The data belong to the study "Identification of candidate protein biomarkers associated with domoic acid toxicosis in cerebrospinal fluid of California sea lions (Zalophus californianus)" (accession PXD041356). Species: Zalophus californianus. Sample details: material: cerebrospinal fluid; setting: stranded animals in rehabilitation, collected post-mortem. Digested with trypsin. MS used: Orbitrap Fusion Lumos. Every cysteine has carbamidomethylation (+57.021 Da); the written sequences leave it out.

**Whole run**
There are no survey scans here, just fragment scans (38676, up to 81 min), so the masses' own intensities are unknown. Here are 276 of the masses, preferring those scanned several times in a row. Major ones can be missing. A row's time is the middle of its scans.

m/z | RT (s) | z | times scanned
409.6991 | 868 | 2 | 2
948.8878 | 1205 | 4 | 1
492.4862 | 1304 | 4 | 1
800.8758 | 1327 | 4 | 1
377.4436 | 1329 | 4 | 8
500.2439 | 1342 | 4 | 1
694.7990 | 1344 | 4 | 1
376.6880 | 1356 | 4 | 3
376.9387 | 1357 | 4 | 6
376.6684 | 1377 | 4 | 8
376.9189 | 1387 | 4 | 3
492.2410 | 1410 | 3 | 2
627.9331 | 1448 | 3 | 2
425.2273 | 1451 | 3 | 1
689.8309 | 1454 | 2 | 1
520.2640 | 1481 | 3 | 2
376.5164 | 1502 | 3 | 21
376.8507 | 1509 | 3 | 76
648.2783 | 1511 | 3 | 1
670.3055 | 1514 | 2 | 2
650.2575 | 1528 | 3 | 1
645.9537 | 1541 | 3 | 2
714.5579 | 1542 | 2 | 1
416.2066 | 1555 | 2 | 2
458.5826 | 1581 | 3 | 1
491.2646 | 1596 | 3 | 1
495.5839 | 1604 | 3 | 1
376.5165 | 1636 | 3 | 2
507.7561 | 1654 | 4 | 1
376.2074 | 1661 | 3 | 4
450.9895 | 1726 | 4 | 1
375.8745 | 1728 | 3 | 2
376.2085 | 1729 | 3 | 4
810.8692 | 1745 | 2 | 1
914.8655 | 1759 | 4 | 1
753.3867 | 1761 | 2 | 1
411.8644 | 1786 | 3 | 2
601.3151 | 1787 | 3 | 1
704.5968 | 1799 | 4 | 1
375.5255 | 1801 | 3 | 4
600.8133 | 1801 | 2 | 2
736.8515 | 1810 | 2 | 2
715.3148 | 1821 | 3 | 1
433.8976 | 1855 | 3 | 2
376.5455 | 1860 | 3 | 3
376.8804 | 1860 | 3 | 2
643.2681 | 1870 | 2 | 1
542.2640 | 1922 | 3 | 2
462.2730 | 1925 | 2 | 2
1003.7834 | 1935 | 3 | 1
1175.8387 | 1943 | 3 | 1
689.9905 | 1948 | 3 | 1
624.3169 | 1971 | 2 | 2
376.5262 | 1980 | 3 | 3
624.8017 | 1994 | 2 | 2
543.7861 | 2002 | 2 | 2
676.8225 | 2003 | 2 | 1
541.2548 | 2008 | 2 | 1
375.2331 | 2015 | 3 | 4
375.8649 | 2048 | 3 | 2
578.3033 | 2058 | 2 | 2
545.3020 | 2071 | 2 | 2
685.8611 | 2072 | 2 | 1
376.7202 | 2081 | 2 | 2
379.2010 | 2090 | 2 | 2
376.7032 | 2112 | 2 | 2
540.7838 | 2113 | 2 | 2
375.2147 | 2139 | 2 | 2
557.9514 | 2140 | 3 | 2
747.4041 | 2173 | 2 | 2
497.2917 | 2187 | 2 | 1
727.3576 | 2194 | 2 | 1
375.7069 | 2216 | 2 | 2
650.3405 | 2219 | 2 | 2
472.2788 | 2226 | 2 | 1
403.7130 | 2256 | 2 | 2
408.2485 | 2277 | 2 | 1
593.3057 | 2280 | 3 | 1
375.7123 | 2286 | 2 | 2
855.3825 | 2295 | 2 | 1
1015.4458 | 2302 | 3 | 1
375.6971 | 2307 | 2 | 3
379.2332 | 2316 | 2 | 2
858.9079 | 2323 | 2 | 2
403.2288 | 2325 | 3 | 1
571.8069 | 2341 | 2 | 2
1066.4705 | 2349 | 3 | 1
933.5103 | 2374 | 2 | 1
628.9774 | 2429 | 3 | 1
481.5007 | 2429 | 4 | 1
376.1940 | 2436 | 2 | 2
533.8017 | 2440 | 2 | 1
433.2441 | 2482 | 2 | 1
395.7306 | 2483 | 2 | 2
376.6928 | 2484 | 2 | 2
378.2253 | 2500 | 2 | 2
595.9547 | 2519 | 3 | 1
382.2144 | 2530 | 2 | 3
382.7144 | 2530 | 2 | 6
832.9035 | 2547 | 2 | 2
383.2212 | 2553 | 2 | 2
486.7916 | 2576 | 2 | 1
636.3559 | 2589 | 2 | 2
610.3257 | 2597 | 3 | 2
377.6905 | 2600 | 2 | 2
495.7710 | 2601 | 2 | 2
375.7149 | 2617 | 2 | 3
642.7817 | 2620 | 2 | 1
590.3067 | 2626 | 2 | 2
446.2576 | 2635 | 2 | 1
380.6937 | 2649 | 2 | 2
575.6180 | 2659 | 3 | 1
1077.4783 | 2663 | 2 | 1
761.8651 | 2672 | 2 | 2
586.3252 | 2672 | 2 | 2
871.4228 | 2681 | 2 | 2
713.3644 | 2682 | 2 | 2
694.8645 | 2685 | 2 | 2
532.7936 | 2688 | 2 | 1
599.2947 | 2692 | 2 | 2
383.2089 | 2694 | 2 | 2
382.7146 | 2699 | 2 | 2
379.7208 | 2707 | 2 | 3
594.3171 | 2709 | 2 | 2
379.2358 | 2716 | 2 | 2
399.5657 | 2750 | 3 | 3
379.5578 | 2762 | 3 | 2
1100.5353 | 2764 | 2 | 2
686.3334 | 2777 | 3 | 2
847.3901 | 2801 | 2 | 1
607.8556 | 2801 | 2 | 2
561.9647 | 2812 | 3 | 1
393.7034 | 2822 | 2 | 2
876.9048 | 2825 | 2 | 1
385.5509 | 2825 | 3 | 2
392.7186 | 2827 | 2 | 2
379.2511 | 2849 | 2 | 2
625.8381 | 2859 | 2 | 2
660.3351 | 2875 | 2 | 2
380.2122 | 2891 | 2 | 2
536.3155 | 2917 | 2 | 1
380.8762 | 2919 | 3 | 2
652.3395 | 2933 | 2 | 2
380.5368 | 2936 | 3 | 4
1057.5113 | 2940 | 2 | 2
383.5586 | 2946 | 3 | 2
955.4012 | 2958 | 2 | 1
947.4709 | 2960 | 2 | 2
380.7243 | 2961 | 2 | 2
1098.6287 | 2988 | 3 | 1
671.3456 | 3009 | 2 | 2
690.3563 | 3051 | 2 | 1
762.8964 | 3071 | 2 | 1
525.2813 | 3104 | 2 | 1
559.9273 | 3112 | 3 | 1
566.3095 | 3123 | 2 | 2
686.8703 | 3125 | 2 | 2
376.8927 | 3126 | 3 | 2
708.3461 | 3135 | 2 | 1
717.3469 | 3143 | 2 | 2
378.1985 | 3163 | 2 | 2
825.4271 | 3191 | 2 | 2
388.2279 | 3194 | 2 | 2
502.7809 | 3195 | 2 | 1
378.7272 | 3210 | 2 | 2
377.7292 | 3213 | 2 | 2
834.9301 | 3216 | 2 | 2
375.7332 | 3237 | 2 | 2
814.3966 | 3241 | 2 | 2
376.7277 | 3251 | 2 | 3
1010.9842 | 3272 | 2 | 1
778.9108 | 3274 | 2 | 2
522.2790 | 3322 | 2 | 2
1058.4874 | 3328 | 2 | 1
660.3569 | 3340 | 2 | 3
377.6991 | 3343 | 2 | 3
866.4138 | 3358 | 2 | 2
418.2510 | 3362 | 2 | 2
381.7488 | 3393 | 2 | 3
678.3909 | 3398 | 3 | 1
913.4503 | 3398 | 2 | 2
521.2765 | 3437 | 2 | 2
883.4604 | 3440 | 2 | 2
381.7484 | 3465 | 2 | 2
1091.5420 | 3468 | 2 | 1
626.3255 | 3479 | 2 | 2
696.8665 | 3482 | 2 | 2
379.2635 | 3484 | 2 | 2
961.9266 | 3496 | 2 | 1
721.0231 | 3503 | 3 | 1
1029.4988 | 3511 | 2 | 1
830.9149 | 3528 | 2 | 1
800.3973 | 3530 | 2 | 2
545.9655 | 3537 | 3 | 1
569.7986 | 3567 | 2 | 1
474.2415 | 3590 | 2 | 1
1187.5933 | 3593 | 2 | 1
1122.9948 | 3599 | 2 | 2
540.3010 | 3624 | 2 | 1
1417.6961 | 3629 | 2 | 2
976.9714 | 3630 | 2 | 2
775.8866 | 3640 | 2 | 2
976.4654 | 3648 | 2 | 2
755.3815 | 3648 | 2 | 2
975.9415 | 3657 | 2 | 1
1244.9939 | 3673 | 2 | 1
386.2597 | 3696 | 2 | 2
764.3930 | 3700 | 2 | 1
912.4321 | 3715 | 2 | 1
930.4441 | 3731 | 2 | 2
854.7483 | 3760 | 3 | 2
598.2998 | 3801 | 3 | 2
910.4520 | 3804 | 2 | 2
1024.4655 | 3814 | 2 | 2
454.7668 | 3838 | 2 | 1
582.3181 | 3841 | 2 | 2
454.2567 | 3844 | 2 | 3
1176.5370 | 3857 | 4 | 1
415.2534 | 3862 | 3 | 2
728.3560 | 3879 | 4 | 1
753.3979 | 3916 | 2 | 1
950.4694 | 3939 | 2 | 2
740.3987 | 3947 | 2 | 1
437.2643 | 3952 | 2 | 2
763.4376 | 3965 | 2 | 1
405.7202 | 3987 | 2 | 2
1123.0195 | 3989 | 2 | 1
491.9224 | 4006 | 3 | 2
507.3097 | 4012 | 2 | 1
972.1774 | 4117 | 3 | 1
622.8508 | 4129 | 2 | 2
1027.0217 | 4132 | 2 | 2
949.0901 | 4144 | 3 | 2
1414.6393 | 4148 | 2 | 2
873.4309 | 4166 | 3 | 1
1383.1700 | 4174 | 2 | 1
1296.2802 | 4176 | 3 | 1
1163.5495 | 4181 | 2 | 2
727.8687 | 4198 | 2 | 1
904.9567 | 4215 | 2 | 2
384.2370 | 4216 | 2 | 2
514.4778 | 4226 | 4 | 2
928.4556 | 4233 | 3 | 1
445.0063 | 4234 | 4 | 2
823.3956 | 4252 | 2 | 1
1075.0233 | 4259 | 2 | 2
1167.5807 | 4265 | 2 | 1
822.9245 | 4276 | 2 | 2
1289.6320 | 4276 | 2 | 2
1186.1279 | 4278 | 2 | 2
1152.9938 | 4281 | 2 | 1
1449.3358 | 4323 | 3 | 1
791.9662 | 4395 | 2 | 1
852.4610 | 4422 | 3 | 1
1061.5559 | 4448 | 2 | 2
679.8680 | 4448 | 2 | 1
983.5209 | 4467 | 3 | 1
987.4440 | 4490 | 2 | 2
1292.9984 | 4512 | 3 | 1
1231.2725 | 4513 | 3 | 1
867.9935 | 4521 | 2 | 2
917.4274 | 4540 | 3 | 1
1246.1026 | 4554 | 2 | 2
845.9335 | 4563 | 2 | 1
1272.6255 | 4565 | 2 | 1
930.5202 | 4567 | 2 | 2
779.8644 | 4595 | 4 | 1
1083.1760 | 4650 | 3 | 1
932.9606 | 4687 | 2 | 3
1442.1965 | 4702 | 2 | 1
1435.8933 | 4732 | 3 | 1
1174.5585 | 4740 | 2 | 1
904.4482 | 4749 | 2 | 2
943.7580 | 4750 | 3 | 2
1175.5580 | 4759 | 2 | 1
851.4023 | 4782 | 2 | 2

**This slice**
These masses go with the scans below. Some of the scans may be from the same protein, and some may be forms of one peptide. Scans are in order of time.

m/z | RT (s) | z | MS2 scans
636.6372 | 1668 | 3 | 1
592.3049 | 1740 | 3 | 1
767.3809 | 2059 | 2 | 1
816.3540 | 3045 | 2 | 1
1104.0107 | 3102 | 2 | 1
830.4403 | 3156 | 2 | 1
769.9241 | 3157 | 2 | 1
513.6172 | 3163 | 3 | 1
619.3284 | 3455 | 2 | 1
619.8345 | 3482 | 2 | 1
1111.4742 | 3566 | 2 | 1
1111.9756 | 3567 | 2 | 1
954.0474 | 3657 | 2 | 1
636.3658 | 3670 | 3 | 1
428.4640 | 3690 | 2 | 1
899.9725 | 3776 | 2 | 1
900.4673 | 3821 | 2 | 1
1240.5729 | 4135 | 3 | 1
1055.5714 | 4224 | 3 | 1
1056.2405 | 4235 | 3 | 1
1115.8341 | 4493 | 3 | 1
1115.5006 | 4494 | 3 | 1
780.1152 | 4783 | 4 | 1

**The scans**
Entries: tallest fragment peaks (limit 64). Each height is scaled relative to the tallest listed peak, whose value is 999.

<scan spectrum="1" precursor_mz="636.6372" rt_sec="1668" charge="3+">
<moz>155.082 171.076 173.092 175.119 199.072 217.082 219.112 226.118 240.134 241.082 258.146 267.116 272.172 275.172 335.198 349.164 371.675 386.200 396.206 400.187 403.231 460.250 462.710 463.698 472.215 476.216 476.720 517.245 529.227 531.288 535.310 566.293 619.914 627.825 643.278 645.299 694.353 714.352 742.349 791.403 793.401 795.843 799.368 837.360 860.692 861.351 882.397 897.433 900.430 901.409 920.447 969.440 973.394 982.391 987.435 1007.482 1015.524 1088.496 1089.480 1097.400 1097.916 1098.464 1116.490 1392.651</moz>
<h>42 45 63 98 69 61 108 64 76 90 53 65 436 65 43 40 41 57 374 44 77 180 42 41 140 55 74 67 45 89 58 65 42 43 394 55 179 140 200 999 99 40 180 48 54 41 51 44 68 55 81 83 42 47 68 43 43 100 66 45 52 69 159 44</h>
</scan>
Ranking: unidentified

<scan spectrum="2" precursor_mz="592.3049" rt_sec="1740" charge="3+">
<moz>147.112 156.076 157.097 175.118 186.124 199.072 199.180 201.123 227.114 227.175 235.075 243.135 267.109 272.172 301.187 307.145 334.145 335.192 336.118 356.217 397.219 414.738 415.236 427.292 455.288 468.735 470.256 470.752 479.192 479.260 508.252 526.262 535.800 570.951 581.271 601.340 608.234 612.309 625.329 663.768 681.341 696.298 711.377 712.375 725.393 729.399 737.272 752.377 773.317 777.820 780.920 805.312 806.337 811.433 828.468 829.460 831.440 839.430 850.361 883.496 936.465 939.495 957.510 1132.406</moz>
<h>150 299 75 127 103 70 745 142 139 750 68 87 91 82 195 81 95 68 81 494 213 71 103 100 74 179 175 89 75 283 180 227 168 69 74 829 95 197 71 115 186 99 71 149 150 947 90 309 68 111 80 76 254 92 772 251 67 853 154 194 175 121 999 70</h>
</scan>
Ranking: {"ATARPDLNPSASSTSATK": 0.90}
Protein: Treacle protein isoform X1 (TCOF1, A0A6J2E9Y4)
Fragment matches:
147.112 → y1
681.341 → y7
752.377 → y8
936.465 → y10
468.735 → y10^2+
612.309 → b6
725.393 → b7
839.430 → b8
301.187 → y3-H2O
Another precursor seems to contribute: LLEVQGSRPGK/2 at m/z 592.35, with b2 227.175, b3 356.217, b4 455.288, y6 601.340, y7 729.399, y8 828.468, b8 883.496, y9 957.510

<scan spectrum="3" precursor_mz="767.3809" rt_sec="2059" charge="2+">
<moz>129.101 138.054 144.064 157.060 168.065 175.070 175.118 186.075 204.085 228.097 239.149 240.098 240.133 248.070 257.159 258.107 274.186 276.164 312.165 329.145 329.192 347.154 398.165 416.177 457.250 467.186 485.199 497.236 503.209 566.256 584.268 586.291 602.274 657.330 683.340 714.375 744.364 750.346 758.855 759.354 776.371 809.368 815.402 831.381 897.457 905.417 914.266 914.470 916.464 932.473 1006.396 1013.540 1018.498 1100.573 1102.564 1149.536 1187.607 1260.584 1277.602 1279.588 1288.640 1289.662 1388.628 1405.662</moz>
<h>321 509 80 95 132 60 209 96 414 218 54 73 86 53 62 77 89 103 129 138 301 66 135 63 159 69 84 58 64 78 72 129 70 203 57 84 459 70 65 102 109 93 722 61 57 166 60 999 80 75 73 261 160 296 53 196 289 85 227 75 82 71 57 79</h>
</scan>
Ranking: {"SSATSSVVASAEQPGR": 0.99}
Protein: Protein phosphatase inhibitor 2 isoform X1 (PPP1R2, A0A6P9EXJ1)
Fragment matches:
175.118 → y1
329.192 → y3
457.250 → y4
586.291 → y5
657.330 → y6
744.364 → y7
815.402 → y8
914.470 → y9
1013.540 → y10
1100.573 → y11
1187.607 → y12
1288.640 → y13
175.070 → b2
347.154 → b4
312.165 → y3-NH3
897.457 → y9-NH3
157.060 → b2-H2O
228.097 → b3-H2O
329.145 → b4-H2O
416.177 → b5-H2O
503.209 → b6-H2O
602.274 → b7-H2O
758.855 → prec-NH3^2+
240.098 → internal EQ-H2O
258.107 → internal EQ
759.354 → prec-NH3^2+ 13C

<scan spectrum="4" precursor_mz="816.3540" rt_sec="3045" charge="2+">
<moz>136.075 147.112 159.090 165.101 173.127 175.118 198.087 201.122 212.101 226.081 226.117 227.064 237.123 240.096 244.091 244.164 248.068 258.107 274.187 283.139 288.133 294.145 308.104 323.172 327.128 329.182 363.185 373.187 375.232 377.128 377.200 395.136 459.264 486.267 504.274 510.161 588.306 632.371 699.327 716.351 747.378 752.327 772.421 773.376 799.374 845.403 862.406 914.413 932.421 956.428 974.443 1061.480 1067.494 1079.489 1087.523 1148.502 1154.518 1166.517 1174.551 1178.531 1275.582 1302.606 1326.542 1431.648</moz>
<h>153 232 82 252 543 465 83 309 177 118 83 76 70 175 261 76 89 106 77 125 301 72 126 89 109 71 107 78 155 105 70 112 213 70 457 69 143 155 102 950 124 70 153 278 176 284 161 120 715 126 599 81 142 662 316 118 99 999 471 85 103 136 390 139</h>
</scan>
Ranking: {"GTFCSFDTPDETVR": 0.99}
Protein: 4-aminobutyrate aminotransferase, mitochondrial (ABAT, A0A6J2EQF3)
Fragment matches:
175.118 → y1
274.187 → y2
375.232 → y3
504.274 → y4
716.351 → y6
932.421 → y8
1079.489 → y9
1166.517 → y10
1326.542 → y11
486.267 → y4-H2O
699.327 → y6-NH3
914.413 → y8-H2O
1061.480 → y9-H2O
1148.502 → y10-H2O
288.133 → b3-H2O
248.068 → internal CS
308.104 → internal FC
395.136 → internal FCS
510.161 → internal CSFD
Another precursor seems to contribute: SIEQSIEQEEGLNR/2 at m/z 816.40, with b2 201.122, y4 459.264, y5 588.306, y7 845.403, y8 974.443, y9 1087.523

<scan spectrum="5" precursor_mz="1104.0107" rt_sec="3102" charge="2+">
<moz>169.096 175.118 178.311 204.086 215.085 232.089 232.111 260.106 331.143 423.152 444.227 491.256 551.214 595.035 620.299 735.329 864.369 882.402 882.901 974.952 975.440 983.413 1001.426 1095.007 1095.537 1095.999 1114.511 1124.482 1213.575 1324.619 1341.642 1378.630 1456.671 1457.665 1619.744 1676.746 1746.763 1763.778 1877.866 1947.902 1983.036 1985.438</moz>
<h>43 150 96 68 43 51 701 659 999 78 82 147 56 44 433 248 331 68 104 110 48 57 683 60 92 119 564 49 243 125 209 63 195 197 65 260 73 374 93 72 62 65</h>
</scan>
Ranking: no reliable match

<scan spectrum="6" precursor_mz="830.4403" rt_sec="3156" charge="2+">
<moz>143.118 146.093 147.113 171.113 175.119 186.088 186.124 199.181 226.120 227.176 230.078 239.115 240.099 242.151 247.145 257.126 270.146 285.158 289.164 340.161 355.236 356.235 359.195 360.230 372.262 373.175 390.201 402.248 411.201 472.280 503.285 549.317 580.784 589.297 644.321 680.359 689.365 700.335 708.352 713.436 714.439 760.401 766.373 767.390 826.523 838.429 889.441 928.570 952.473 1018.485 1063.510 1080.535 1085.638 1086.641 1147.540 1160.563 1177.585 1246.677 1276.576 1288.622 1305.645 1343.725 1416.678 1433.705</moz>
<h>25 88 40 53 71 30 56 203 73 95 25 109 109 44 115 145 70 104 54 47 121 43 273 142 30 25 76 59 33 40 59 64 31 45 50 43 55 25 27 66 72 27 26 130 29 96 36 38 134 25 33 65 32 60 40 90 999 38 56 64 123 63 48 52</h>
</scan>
Ranking: {"LIQQPQNASMFINR": 0.99}
Protein: 4-aminobutyrate aminotransferase, mitochondrial (ABAT, A0A6J2EQF3)
Fragment matches:
175.119 → y1
289.164 → y2
402.248 → y3
549.317 → y4
680.359 → y5
767.390 → y6
838.429 → y7
952.473 → y8
1080.535 → y9
1177.585 → y10
589.297 → y10^2+
1305.645 → y11
1433.705 → y12
227.176 → b2
355.236 → b3
411.201 → y7-NH3^2+
1063.510 → y9-NH3
1160.563 → y10-NH3
580.784 → y10-NH3^2+
1288.622 → y11-NH3
644.321 → y11-H2O^2+
1416.678 → y12-NH3
708.352 → y12-H2O^2+
199.181 → a2
186.088 → internal NA
226.120 → internal QP
242.151 → internal IQ
257.126 → internal QQ
340.161 → internal PQN

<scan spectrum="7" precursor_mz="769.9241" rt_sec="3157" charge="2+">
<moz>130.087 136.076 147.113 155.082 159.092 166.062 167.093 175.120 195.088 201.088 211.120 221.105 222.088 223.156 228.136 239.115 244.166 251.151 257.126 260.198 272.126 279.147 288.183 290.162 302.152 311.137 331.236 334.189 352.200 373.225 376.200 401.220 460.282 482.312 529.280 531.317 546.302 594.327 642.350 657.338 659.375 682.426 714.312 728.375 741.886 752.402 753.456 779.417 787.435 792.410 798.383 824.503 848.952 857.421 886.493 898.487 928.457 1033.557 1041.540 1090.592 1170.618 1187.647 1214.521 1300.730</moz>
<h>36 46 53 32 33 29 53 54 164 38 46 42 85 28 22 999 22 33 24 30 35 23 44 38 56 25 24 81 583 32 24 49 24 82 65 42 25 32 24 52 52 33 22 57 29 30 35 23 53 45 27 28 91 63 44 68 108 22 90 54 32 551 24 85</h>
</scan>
Ranking: {"THLPGFVQQAEALK": 0.99}
Protein: Peroxiredoxin-5 (PRDX5, A0A6J2BYV9)
Fragment matches:
147.113 → y1
260.198 → y2
331.236 → y3
460.282 → y4
531.317 → y5
659.375 → y6
787.435 → y7
1090.592 → y10
1187.647 → y11
594.327 → y11^2+
1300.730 → y12
239.115 → b2
352.200 → b3
130.087 → y1-NH3
642.350 → y6-NH3
1170.618 → y11-NH3
221.105 → b2-H2O
334.189 → b3-H2O
211.120 → a2
155.082 → internal PG
201.088 → internal AE
223.156 → internal HL-CO
228.136 → internal VQ
251.151 → internal HL
257.126 → internal QQ
272.126 → internal AEA
302.152 → internal PGF
401.220 → internal PGFV
529.280 → internal PGFVQ
657.338 → internal PGFVQQ

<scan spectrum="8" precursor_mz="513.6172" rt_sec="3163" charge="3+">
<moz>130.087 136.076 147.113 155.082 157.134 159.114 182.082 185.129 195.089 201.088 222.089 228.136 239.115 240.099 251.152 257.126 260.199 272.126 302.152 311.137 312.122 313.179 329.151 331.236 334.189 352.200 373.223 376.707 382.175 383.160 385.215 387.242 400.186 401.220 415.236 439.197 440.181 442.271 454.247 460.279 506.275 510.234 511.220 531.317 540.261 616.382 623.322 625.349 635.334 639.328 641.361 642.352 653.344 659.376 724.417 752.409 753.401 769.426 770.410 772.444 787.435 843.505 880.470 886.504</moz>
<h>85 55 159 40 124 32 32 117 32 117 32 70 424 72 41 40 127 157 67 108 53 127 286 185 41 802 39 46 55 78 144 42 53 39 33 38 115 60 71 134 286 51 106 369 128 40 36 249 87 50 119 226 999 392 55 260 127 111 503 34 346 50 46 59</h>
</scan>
Same neutral mass as scan 7, in a different charge state and at about the same time. Recurring here: that scan's b3, y1, y2, y3, y4, y5, y6 and y7.
Ranking: {"THLPGFVQQAEALK": 0.99}
Protein: Peroxiredoxin-5 (PRDX5, A0A6J2BYV9)
Fragment matches:
147.113 → y1
260.199 → y2
331.236 → y3
460.279 → y4
531.317 → y5
659.376 → y6
787.435 → y7
886.504 → y8
239.115 → b2
352.200 → b3
506.275 → b5
653.344 → b6
752.409 → b7
376.707 → b7^2+
880.470 → b8
130.087 → y1-NH3
442.271 → y4-H2O
641.361 → y6-H2O
642.352 → y6-NH3
769.426 → y7-H2O
770.410 → y7-NH3
385.215 → y7-H2O^2+
334.189 → b3-H2O
635.334 → b6-H2O
625.349 → a6
724.417 → a7
155.082 → internal PG
157.134 → internal AL-CO
185.129 → internal AL
201.088 → internal AE
228.136 → internal VQ
251.152 → internal HL
257.126 → internal QQ
272.126 → internal AEA
302.152 → internal PGF
400.186 → internal QAEA
401.220 → internal PGFV
415.236 → internal LPGF

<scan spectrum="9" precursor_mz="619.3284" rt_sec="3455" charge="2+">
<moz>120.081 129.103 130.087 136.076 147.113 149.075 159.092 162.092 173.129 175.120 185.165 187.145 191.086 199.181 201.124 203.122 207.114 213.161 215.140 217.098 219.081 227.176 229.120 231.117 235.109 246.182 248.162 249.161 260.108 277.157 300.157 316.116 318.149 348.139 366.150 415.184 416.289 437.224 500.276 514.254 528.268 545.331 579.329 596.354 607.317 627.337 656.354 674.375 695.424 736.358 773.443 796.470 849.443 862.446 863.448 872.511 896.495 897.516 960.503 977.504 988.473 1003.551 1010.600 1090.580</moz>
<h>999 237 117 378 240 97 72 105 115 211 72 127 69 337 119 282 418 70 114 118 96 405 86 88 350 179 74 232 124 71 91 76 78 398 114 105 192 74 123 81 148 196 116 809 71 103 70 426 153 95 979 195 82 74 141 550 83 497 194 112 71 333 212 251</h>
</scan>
Ranking: {"FSMVVEEGIVK": 0.99}
Protein: Peroxiredoxin-5 (PRDX5, A0A6J2BYV9)
Fragment matches:
147.113 → y1
246.182 → y2
416.289 → y4
545.331 → y5
674.375 → y6
773.443 → y7
872.511 → y8
1003.551 → y9
1090.580 → y10
235.109 → b2
366.150 → b3
129.103 → y1-H2O
130.087 → y1-NH3
217.098 → b2-H2O
348.139 → b3-H2O
207.114 → a2
185.165 → internal IV-CO
191.086 → internal SM-CO
201.124 → internal VE-CO
203.122 → internal MV-CO
213.161 → internal IV
219.081 → internal SM
229.120 → internal VE
231.117 → internal MV
300.157 → internal EGI
316.116 → internal EEG
318.149 → internal SMV
415.184 → internal VEEG
120.081 → Imm-F
Another precursor seems to contribute: ILITTVPPNLR/2 at m/z 618.89, with y1 175.120, b2 227.176, y5 596.354, y6 695.424, y7 796.470, y8 897.516, y9 1010.600

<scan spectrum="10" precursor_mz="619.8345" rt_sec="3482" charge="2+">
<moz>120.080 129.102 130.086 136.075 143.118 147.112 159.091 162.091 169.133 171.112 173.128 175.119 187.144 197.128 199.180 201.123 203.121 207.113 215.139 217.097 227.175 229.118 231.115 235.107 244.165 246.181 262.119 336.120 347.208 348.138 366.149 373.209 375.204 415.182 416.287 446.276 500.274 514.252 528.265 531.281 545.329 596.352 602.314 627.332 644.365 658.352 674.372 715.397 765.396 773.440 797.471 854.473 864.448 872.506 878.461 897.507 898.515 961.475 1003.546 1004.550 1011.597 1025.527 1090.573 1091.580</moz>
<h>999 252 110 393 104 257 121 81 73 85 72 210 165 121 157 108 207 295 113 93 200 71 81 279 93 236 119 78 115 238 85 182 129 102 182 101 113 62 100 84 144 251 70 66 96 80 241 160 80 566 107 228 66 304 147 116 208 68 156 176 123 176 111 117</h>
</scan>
Ranking: {"FSMVVEEGIVK as its M+1 isotope": 0.99}
Protein: Peroxiredoxin-5 (PRDX5, A0A6J2BYV9)
Fragment matches:
147.112 → y1
246.181 → y2
416.287 → y4
545.329 → y5
674.372 → y6
773.440 → y7
872.506 → y8
1003.546 → y9
1090.573 → y10
235.107 → b2
366.149 → b3
129.102 → y1-H2O
130.086 → y1-NH3
217.097 → b2-H2O
348.138 → b3-H2O
207.113 → a2
143.118 → internal GI-CO
171.112 → internal GI
201.123 → internal VE-CO
203.121 → internal MV-CO
229.118 → internal VE
231.115 → internal MV
415.182 → internal VEEG
120.080 → Imm-F
1004.550 → y9 13C
1091.580 → y10 13C

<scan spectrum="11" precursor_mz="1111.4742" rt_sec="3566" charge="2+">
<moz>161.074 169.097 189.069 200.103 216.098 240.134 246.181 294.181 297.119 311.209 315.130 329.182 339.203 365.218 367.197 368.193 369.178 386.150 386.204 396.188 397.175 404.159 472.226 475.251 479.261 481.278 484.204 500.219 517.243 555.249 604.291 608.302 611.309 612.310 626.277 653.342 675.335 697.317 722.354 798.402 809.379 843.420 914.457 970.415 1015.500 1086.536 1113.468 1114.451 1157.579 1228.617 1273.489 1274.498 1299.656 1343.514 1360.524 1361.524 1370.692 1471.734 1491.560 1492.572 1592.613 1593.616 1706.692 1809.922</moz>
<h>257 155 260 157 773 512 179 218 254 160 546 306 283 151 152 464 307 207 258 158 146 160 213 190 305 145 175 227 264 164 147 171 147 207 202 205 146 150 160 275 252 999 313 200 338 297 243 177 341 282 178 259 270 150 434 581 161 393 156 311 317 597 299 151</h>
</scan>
Ranking: {"GMSQLITMSCGSCSNENAFK": 0.99}
Protein: 4-aminobutyrate aminotransferase, mitochondrial (ABAT, A0A6J2EQF3)
Fragment matches:
294.181 → y2
365.218 → y3
479.261 → y4
608.302 → y5
809.379 → y7
1113.468 → y10
1273.489 → y11
1360.524 → y12
1491.560 → y13
1592.613 → y14
189.069 → b2
404.159 → b4
517.243 → b5
386.150 → b4-H2O
500.219 → b5-NH3
161.074 → a2
329.182 → internal SQL
1274.498 → y11 13C
1361.524 → y12 13C
1593.616 → y14 13C
Another precursor seems to contribute: QADVPAAVTAAAAATAPAAEDAAAK/2 at m/z 1112.07, with b2 200.103, b3 315.130, y5 475.251, y6 604.291, y7 675.335, y9 843.420, y10 914.457, y11 1015.500, y12 1086.536, y13 1157.579, y14 1228.617, y15 1299.656, y16 1370.692, y17 1471.734, y21 1809.922

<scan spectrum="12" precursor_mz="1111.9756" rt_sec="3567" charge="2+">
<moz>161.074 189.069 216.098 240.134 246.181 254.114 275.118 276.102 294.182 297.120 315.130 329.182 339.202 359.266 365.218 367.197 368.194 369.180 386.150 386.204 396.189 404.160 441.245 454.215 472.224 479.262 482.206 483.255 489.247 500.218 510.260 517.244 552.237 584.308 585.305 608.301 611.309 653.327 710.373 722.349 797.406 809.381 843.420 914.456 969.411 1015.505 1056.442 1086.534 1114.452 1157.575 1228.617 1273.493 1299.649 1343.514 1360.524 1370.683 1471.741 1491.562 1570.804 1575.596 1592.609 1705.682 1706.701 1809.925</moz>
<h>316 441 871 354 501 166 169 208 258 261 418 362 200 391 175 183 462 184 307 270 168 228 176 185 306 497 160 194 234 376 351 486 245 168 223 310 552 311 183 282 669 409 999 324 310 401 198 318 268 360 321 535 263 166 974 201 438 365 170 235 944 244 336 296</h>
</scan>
Ranking: {"GMSQLITMSCGSCSNENAFK as its M+1 isotope": 0.99}
Protein: 4-aminobutyrate aminotransferase, mitochondrial (ABAT, A0A6J2EQF3)
Fragment matches:
294.182 → y2
365.218 → y3
479.262 → y4
608.301 → y5
722.349 → y6
809.381 → y7
969.411 → y8
1056.442 → y9
1273.493 → y11
1360.524 → y12
1491.562 → y13
1592.609 → y14
1705.682 → y15
189.069 → b2
276.102 → b3
404.160 → b4
517.244 → b5
1343.514 → y12-NH3
1575.596 → y14-NH3
386.150 → b4-H2O
500.218 → b5-NH3
161.074 → a2
489.247 → a5
297.120 → internal ENA-H2O
315.130 → internal ENA
329.182 → internal SQL

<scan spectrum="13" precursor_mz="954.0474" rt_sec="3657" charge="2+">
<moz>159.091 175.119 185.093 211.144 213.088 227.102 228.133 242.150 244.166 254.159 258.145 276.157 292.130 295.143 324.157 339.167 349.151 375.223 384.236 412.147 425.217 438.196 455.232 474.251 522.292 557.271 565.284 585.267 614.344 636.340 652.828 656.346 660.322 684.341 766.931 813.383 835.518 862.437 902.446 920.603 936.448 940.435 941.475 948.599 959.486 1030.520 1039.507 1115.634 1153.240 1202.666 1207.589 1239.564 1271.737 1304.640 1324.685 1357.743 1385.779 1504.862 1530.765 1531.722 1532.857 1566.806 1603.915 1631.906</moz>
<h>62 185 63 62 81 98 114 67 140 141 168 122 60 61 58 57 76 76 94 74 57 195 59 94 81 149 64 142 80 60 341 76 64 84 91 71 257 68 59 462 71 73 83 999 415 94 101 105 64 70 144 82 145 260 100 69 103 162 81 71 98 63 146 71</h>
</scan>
Ranking: {"INRPALGILPPENFVEK": 0.99}
Protein: 4-aminobutyrate aminotransferase, mitochondrial (ABAT, A0A6J2EQF3)
Fragment matches:
276.157 → y2
375.223 → y3
522.292 → y4
636.340 → y5
862.437 → y7
959.486 → y8
228.133 → b2
384.236 → b3
835.518 → b8
948.599 → b9
1271.737 → b12
1385.779 → b13
1532.857 → b14
766.931 → b14^2+
1631.906 → b15
258.145 → y2-H2O
941.475 → y8-H2O
920.603 → a9
1504.862 → a14
242.150 → internal ALG
324.157 → internal PPE
438.196 → internal PPEN
585.267 → internal PPENF

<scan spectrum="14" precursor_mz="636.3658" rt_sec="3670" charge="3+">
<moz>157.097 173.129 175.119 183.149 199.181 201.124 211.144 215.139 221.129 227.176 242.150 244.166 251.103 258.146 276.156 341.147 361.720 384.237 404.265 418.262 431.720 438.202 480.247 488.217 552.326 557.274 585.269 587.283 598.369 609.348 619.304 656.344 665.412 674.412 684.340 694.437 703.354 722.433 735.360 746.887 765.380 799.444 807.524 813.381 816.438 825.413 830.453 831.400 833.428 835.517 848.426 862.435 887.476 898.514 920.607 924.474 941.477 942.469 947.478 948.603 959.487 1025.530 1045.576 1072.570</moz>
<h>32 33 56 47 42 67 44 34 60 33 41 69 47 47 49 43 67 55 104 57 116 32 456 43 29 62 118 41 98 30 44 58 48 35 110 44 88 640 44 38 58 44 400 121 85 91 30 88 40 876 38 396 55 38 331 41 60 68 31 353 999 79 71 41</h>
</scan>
Same neutral mass as scan 13, in a different charge state and at about the same time. The peaks in common include scan 13's b3, b8, b9, y2, y7 and y8.
Ranking: {"INRPALGILPPENFVEK": 0.99}
Protein: 4-aminobutyrate aminotransferase, mitochondrial (ABAT, A0A6J2EQF3)
Fragment matches:
276.156 → y2
765.380 → y6
862.435 → y7
431.720 → y7^2+
959.487 → y8
480.247 → y8^2+
1072.570 → y9
384.237 → b3
552.326 → b5
665.412 → b6
722.433 → b7
361.720 → b7^2+
835.517 → b8
418.262 → b8^2+
948.603 → b9
258.146 → y2-H2O
941.477 → y8-H2O
694.437 → a7
807.524 → a8
920.607 → a9
183.149 → internal LP-CO
199.181 → internal IL-CO
211.144 → internal LP
227.176 → internal IL
242.150 → internal ALG
341.147 → internal PEN
438.202 → internal PPEN
488.217 → internal PENF
585.269 → internal PPENF
587.283 → internal PENFV
684.340 → internal PPENFV

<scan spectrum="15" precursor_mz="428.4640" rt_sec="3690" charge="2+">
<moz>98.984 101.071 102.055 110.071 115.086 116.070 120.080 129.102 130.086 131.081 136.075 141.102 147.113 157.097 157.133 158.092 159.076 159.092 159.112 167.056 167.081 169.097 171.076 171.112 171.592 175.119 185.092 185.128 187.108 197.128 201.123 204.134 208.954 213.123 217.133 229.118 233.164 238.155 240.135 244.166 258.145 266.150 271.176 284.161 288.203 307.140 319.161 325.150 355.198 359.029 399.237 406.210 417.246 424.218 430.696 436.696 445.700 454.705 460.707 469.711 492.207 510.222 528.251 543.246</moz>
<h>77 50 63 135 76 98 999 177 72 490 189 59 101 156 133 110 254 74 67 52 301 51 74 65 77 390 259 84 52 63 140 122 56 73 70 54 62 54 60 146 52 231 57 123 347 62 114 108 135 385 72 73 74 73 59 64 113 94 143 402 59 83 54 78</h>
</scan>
Ranking: unassigned

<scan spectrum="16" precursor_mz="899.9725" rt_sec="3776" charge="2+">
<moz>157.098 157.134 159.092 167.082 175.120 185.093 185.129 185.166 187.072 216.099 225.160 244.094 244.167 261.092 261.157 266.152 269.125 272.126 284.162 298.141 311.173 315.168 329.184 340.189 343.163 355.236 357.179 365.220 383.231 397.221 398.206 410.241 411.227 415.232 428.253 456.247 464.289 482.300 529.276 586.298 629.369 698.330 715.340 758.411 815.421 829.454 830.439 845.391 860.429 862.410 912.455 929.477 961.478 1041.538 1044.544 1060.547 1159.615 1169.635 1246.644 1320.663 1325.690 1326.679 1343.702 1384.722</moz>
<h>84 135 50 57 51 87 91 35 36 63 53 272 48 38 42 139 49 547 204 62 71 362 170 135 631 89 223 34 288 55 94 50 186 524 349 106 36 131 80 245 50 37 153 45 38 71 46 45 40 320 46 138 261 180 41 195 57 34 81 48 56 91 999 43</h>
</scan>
Ranking: {"VGDAIPSVVVFEGNPGNK": 0.99}
Protein: Peroxiredoxin-5 (PRDX5, A0A6J2BYV9)
Fragment matches:
261.157 → y2
415.232 → y4
529.276 → y5
586.298 → y6
715.340 → y7
862.410 → y8
961.478 → y9
1060.547 → y10
1159.615 → y11
1246.644 → y12
1343.702 → y13
157.098 → b2
272.126 → b3
343.163 → b4
456.247 → b5
1384.722 → b14
397.221 → y4-H2O
398.206 → y4-NH3
845.391 → y8-NH3
1325.690 → y13-H2O
1326.679 → y13-NH3
315.168 → a4
428.253 → a5
157.134 → internal AI-CO
167.082 → internal PS-H2O
185.093 → internal PS
185.129 → internal AI
187.072 → internal DA
244.094 → internal GDA
266.152 → internal PSV-H2O
269.125 → internal GNP
284.162 → internal PSV
357.179 → internal GDAI
383.231 → internal PSVV
482.300 → internal PSVVV
629.369 → internal PSVVVF

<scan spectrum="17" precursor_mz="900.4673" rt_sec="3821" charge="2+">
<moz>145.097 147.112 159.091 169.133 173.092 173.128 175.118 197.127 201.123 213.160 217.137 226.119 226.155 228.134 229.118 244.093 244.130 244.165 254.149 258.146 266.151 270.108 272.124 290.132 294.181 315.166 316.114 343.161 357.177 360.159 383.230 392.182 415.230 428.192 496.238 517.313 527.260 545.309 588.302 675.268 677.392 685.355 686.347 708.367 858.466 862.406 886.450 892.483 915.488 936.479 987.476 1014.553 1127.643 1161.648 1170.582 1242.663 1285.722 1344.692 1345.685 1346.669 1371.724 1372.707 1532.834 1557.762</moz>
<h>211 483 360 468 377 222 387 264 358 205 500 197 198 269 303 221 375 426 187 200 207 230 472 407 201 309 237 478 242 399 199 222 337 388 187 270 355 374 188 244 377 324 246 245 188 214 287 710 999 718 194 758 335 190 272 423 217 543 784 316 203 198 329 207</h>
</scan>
Ranking: {"VGDAIPSVVVFEGN[Deamidated]PGNK": 0.40, "ATVSEELKSWHERAR as its M+1 isotope": 0.05, "VGDAIPSVVVFEGNPGNK as its M+1 isotope": 0.05}
Protein: Peroxiredoxin-5 (PRDX5, A0A6J2BYV9), if the peptide is right
Fragment matches (first sequence):
147.112 → y1
415.230 → y4
272.124 → b3
343.161 → b4
244.130 → a3
315.166 → a4

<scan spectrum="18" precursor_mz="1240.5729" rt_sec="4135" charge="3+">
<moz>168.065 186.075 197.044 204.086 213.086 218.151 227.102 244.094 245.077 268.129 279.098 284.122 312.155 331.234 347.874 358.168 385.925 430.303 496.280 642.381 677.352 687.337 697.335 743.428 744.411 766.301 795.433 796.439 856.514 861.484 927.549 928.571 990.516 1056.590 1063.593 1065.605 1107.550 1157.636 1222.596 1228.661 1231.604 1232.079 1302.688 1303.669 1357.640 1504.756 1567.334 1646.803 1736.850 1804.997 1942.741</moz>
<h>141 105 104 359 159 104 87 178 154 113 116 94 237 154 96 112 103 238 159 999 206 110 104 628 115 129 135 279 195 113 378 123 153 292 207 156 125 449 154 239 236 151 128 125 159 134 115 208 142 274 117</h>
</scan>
Ranking: {"IDEPSTPYHSMVGDDEDALSDSEATEALTPDVLAK as its M+1 isotope": 0.90}
Protein: Protein phosphatase inhibitor 2 isoform X1 (PPP1R2, A0A6P9EXJ1)
Fragment matches:
218.151 → y2
331.234 → y3
430.303 → y4
642.381 → y6
743.428 → y7
856.514 → y8
927.549 → y9
1056.590 → y10
1157.636 → y11
1228.661 → y12
1646.803 → y16
213.086 → internal PD
227.102 → internal EP
245.077 → internal DE
312.155 → internal PDV

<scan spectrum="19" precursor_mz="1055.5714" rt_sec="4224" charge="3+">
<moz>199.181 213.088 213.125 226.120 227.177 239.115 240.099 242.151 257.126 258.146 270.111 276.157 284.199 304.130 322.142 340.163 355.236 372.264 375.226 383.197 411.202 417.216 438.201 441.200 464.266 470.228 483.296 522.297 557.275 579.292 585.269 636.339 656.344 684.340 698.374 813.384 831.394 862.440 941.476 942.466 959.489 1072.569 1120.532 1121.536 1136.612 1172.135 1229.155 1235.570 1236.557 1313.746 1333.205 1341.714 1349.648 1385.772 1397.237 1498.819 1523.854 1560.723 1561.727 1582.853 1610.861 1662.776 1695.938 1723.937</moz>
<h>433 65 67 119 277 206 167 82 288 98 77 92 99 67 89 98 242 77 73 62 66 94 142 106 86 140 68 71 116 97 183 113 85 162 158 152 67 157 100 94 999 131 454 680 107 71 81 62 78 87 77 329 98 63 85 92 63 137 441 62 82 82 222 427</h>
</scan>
Compared with scan 13, this peptide measures about 1257.61 Da heavier. Shared peaks include that scan's y2, y3, y4, y5, y7 and y8.
Ranking: {"LIQQPQNASMFINRPALGILPPENFVEK": 0.99}
Protein: 4-aminobutyrate aminotransferase, mitochondrial (ABAT, A0A6J2EQF3)
Fragment matches:
276.157 → y2
375.226 → y3
522.297 → y4
636.339 → y5
383.197 → y6^2+
862.440 → y7
959.489 → y8
1072.569 → y9
1523.854 → y14
1136.612 → y20^2+
1172.135 → y21^2+
1229.155 → y22^2+
1341.714 → y24^2+
227.177 → b2
355.236 → b3
483.296 → b4
258.146 → y2-H2O
941.476 → y8-H2O
942.466 → y8-NH3
1333.205 → y24-NH3^2+
1397.237 → y25-NH3^2+
199.181 → a2
1582.853 → prec^2+
242.151 → internal ALG
284.199 → internal LGI
340.163 → internal PQN
411.202 → internal PQNA
438.201 → internal PPEN
585.269 → internal PPENF
684.340 → internal PPENFV

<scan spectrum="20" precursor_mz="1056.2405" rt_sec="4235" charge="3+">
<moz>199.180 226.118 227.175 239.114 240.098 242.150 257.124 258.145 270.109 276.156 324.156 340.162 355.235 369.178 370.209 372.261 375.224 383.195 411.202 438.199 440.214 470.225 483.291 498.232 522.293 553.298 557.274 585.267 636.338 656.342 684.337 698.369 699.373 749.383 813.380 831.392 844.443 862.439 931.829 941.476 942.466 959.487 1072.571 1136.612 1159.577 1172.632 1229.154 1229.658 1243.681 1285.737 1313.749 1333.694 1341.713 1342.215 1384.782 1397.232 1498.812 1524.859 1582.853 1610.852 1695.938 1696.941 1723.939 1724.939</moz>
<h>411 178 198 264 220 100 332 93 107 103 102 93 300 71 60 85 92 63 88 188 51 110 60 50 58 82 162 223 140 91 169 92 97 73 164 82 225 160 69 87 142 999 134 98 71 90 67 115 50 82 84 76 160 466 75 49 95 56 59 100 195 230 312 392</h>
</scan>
Ranking: {"LIQQPQNASMFINRPALGILPPENFVEK as its M+2 isotope": 0.85}
Protein: 4-aminobutyrate aminotransferase, mitochondrial (ABAT, A0A6J2EQF3)
Fragment matches:
276.156 → y2
375.224 → y3
522.293 → y4
636.338 → y5
383.195 → y6^2+
862.439 → y7
959.487 → y8
1072.571 → y9
1136.612 → y20^2+
1229.154 → y22^2+
1341.713 → y24^2+
227.175 → b2
355.235 → b3
483.291 → b4
258.145 → y2-H2O
941.476 → y8-H2O
942.466 → y8-NH3
1397.232 → y25-NH3^2+
199.180 → a2
1582.853 → prec^2+
242.150 → internal ALG
324.156 → internal PPE
340.162 → internal PQN
370.209 → internal IQQ
411.202 → internal PQNA
438.199 → internal PPEN
498.232 → internal PQNAS
585.267 → internal PPENF
684.337 → internal PPENFV
1229.658 → y22^2+ 13C
1342.215 → y24^2+ 13C

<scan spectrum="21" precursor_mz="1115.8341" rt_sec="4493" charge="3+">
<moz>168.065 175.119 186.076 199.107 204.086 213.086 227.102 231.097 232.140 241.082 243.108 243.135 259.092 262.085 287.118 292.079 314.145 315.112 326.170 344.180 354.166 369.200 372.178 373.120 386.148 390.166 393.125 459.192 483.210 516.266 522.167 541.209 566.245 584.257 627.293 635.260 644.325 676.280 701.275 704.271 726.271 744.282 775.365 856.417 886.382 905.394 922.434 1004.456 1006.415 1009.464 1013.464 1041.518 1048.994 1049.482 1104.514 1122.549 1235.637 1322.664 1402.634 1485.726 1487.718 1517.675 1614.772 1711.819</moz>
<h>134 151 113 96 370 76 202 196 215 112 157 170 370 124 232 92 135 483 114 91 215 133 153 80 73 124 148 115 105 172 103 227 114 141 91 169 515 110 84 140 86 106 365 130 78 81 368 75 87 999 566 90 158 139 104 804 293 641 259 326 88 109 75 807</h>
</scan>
Ranking: {"EELETCMINQAPGCPEYSILSFMGAFHGR as its M+1 isotope": 0.55, "EELETCMIN[Deamidated]QAPGCPEYSILSFMGAFHGR": 0.30, "EELETCMINQ[Deamidated]APGCPEYSILSFMGAFHGR": 0.10}
A deamidated peptide is hard to tell from a heavier isotope of the unmodified one.
Protein: 4-aminobutyrate aminotransferase, mitochondrial (ABAT, A0A6J2EQF3)
Fragment matches (first sequence):
175.119 → y1
232.140 → y2
369.200 → y3
516.266 → y4
644.325 → y6
775.365 → y7
922.434 → y8
1009.464 → y9
1122.549 → y10
1235.637 → y11
1322.664 → y12
1485.726 → y13
1614.772 → y14
1711.819 → y15
856.417 → y15^2+
1013.464 → y18^2+
1048.994 → y19^2+
259.092 → b2
372.178 → b3
1006.415 → b8
627.293 → y6-NH3
1004.456 → y18-H2O^2+
1104.514 → y20-NH3^2+
241.082 → b2-H2O
354.166 → b3-H2O
483.210 → b4-H2O
584.257 → b5-H2O
744.282 → b6-H2O
231.097 → a2
344.180 → a3
199.107 → internal PE-CO
227.102 → internal PE
243.108 → internal NQ
243.135 → internal EL
262.085 → internal TC
292.079 → internal CM
314.145 → internal NQA
315.112 → internal PGC
386.148 → internal APGC
390.166 → internal PEY
393.125 → internal TCM
522.167 → internal ETCM
541.209 → internal PGCPE
704.271 → internal PGCPEY

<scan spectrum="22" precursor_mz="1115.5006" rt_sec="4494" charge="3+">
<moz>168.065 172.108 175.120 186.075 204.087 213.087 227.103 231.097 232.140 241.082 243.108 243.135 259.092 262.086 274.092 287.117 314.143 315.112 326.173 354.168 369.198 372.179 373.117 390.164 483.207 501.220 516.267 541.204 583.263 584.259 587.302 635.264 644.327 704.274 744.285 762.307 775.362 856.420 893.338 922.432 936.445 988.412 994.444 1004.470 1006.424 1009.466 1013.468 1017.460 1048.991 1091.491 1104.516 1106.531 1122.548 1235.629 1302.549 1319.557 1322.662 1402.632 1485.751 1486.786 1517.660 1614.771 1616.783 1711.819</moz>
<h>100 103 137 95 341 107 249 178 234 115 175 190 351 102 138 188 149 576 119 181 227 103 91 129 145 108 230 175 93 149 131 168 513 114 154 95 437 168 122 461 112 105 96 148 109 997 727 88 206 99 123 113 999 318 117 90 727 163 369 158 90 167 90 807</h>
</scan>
Ranking: {"EELETCMINQAPGCPEYSILSFMGAFHGR": 0.99}
Protein: 4-aminobutyrate aminotransferase, mitochondrial (ABAT, A0A6J2EQF3)
Fragment matches:
175.120 → y1
232.140 → y2
369.198 → y3
516.267 → y4
587.302 → y5
644.327 → y6
775.362 → y7
922.432 → y8
1009.466 → y9
1122.548 → y10
1235.629 → y11
1322.662 → y12
1485.751 → y13
1614.771 → y14
1711.819 → y15
856.420 → y15^2+
936.445 → y16^2+
1013.468 → y18^2+
1048.991 → y19^2+
259.092 → b2
372.179 → b3
501.220 → b4
762.307 → b6
893.338 → b7
1006.424 → b8
1319.557 → b11
1004.470 → y18-H2O^2+
1104.516 → y20-NH3^2+
241.082 → b2-H2O
354.168 → b3-H2O
483.207 → b4-H2O
584.259 → b5-H2O
744.285 → b6-H2O
988.412 → b8-H2O
1302.549 → b11-NH3
231.097 → a2
227.103 → internal PE
243.108 → internal NQ
243.135 → internal EL
262.086 → internal TC
315.112 → internal PGC
390.164 → internal PEY
541.204 → internal PGCPE
704.274 → internal PGCPEY

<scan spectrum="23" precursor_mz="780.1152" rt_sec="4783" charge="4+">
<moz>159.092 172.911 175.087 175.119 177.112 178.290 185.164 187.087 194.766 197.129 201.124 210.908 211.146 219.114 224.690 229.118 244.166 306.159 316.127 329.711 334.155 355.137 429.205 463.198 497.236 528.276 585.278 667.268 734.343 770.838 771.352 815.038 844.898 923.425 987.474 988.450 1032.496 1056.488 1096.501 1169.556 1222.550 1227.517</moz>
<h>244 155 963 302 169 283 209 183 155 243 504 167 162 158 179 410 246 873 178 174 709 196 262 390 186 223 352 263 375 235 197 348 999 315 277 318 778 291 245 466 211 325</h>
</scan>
Ranking: no peptide assigned

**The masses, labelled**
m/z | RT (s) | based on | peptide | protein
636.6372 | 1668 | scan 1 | not assigned | -
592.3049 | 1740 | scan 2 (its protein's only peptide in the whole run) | ATARPDLNPSASSTSATK | TCOF1 (rests on one peptide)
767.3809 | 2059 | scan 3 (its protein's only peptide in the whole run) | SSATSSVVASAEQPGR | PPP1R2 (rests on one peptide)
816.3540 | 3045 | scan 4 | GTFCSFDTPDETVR | ABAT
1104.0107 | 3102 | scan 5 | not assigned | -
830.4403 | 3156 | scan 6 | LIQQPQNASMFINR | ABAT
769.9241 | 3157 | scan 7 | THLPGFVQQAEALK | PRDX5
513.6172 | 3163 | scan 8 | THLPGFVQQAEALK | PRDX5
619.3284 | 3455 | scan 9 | FSMVVEEGIVK | PRDX5
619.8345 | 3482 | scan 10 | FSMVVEEGIVK as its M+1 isotope | PRDX5
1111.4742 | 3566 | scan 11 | GMSQLITMSCGSCSNENAFK | ABAT
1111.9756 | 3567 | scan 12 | GMSQLITMSCGSCSNENAFK as its M+1 isotope | ABAT
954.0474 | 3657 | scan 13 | INRPALGILPPENFVEK | ABAT
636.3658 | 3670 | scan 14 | INRPALGILPPENFVEK | ABAT
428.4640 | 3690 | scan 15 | not assigned | -
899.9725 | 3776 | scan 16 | VGDAIPSVVVFEGNPGNK | PRDX5
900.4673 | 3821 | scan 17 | VGDAIPSVVVFEGN[Deamidated]PGNK (only a guess) | PRDX5, if the peptide is right
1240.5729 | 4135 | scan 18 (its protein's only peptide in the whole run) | IDEPSTPYHSMVGDDEDALSDSEATEALTPDVLAK as its M+1 isotope | PPP1R2 (rests on one peptide)
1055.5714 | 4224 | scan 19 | LIQQPQNASMFINRPALGILPPENFVEK | ABAT
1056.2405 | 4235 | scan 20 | LIQQPQNASMFINRPALGILPPENFVEK as its M+2 isotope | ABAT
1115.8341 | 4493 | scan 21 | EELETCMINQAPGCPEYSILSFMGAFHGR as its M+1 isotope (uncertain) | ABAT
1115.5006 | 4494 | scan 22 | EELETCMINQAPGCPEYSILSFMGAFHGR | ABAT
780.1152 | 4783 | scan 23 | not assigned | -

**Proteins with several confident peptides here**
- Scans 3 and 18: 2 peptides of Protein phosphatase inhibitor 2 isoform X1 (PPP1R2, A0A6P9EXJ1). These scans cover residues 19-34 and 68-102 of its 206 residues.
- Scans 4, 6, 11, 12, 13, 14, 19, 20, 21 and 22: 6 peptides of 4-aminobutyrate aminotransferase, mitochondrial (ABAT, A0A6J2EQF3). These scans cover residues 115-142, 154-173, 192-220 and 437-450 of its 500 residues.
- Scans 7, 8, 9, 10 and 16: 3 peptides of Peroxiredoxin-5 (PRDX5, A0A6J2BYV9). These scans cover residues 163-180, 208-221 and 286-296 of its 319 residues. Scan 17 may belong here too.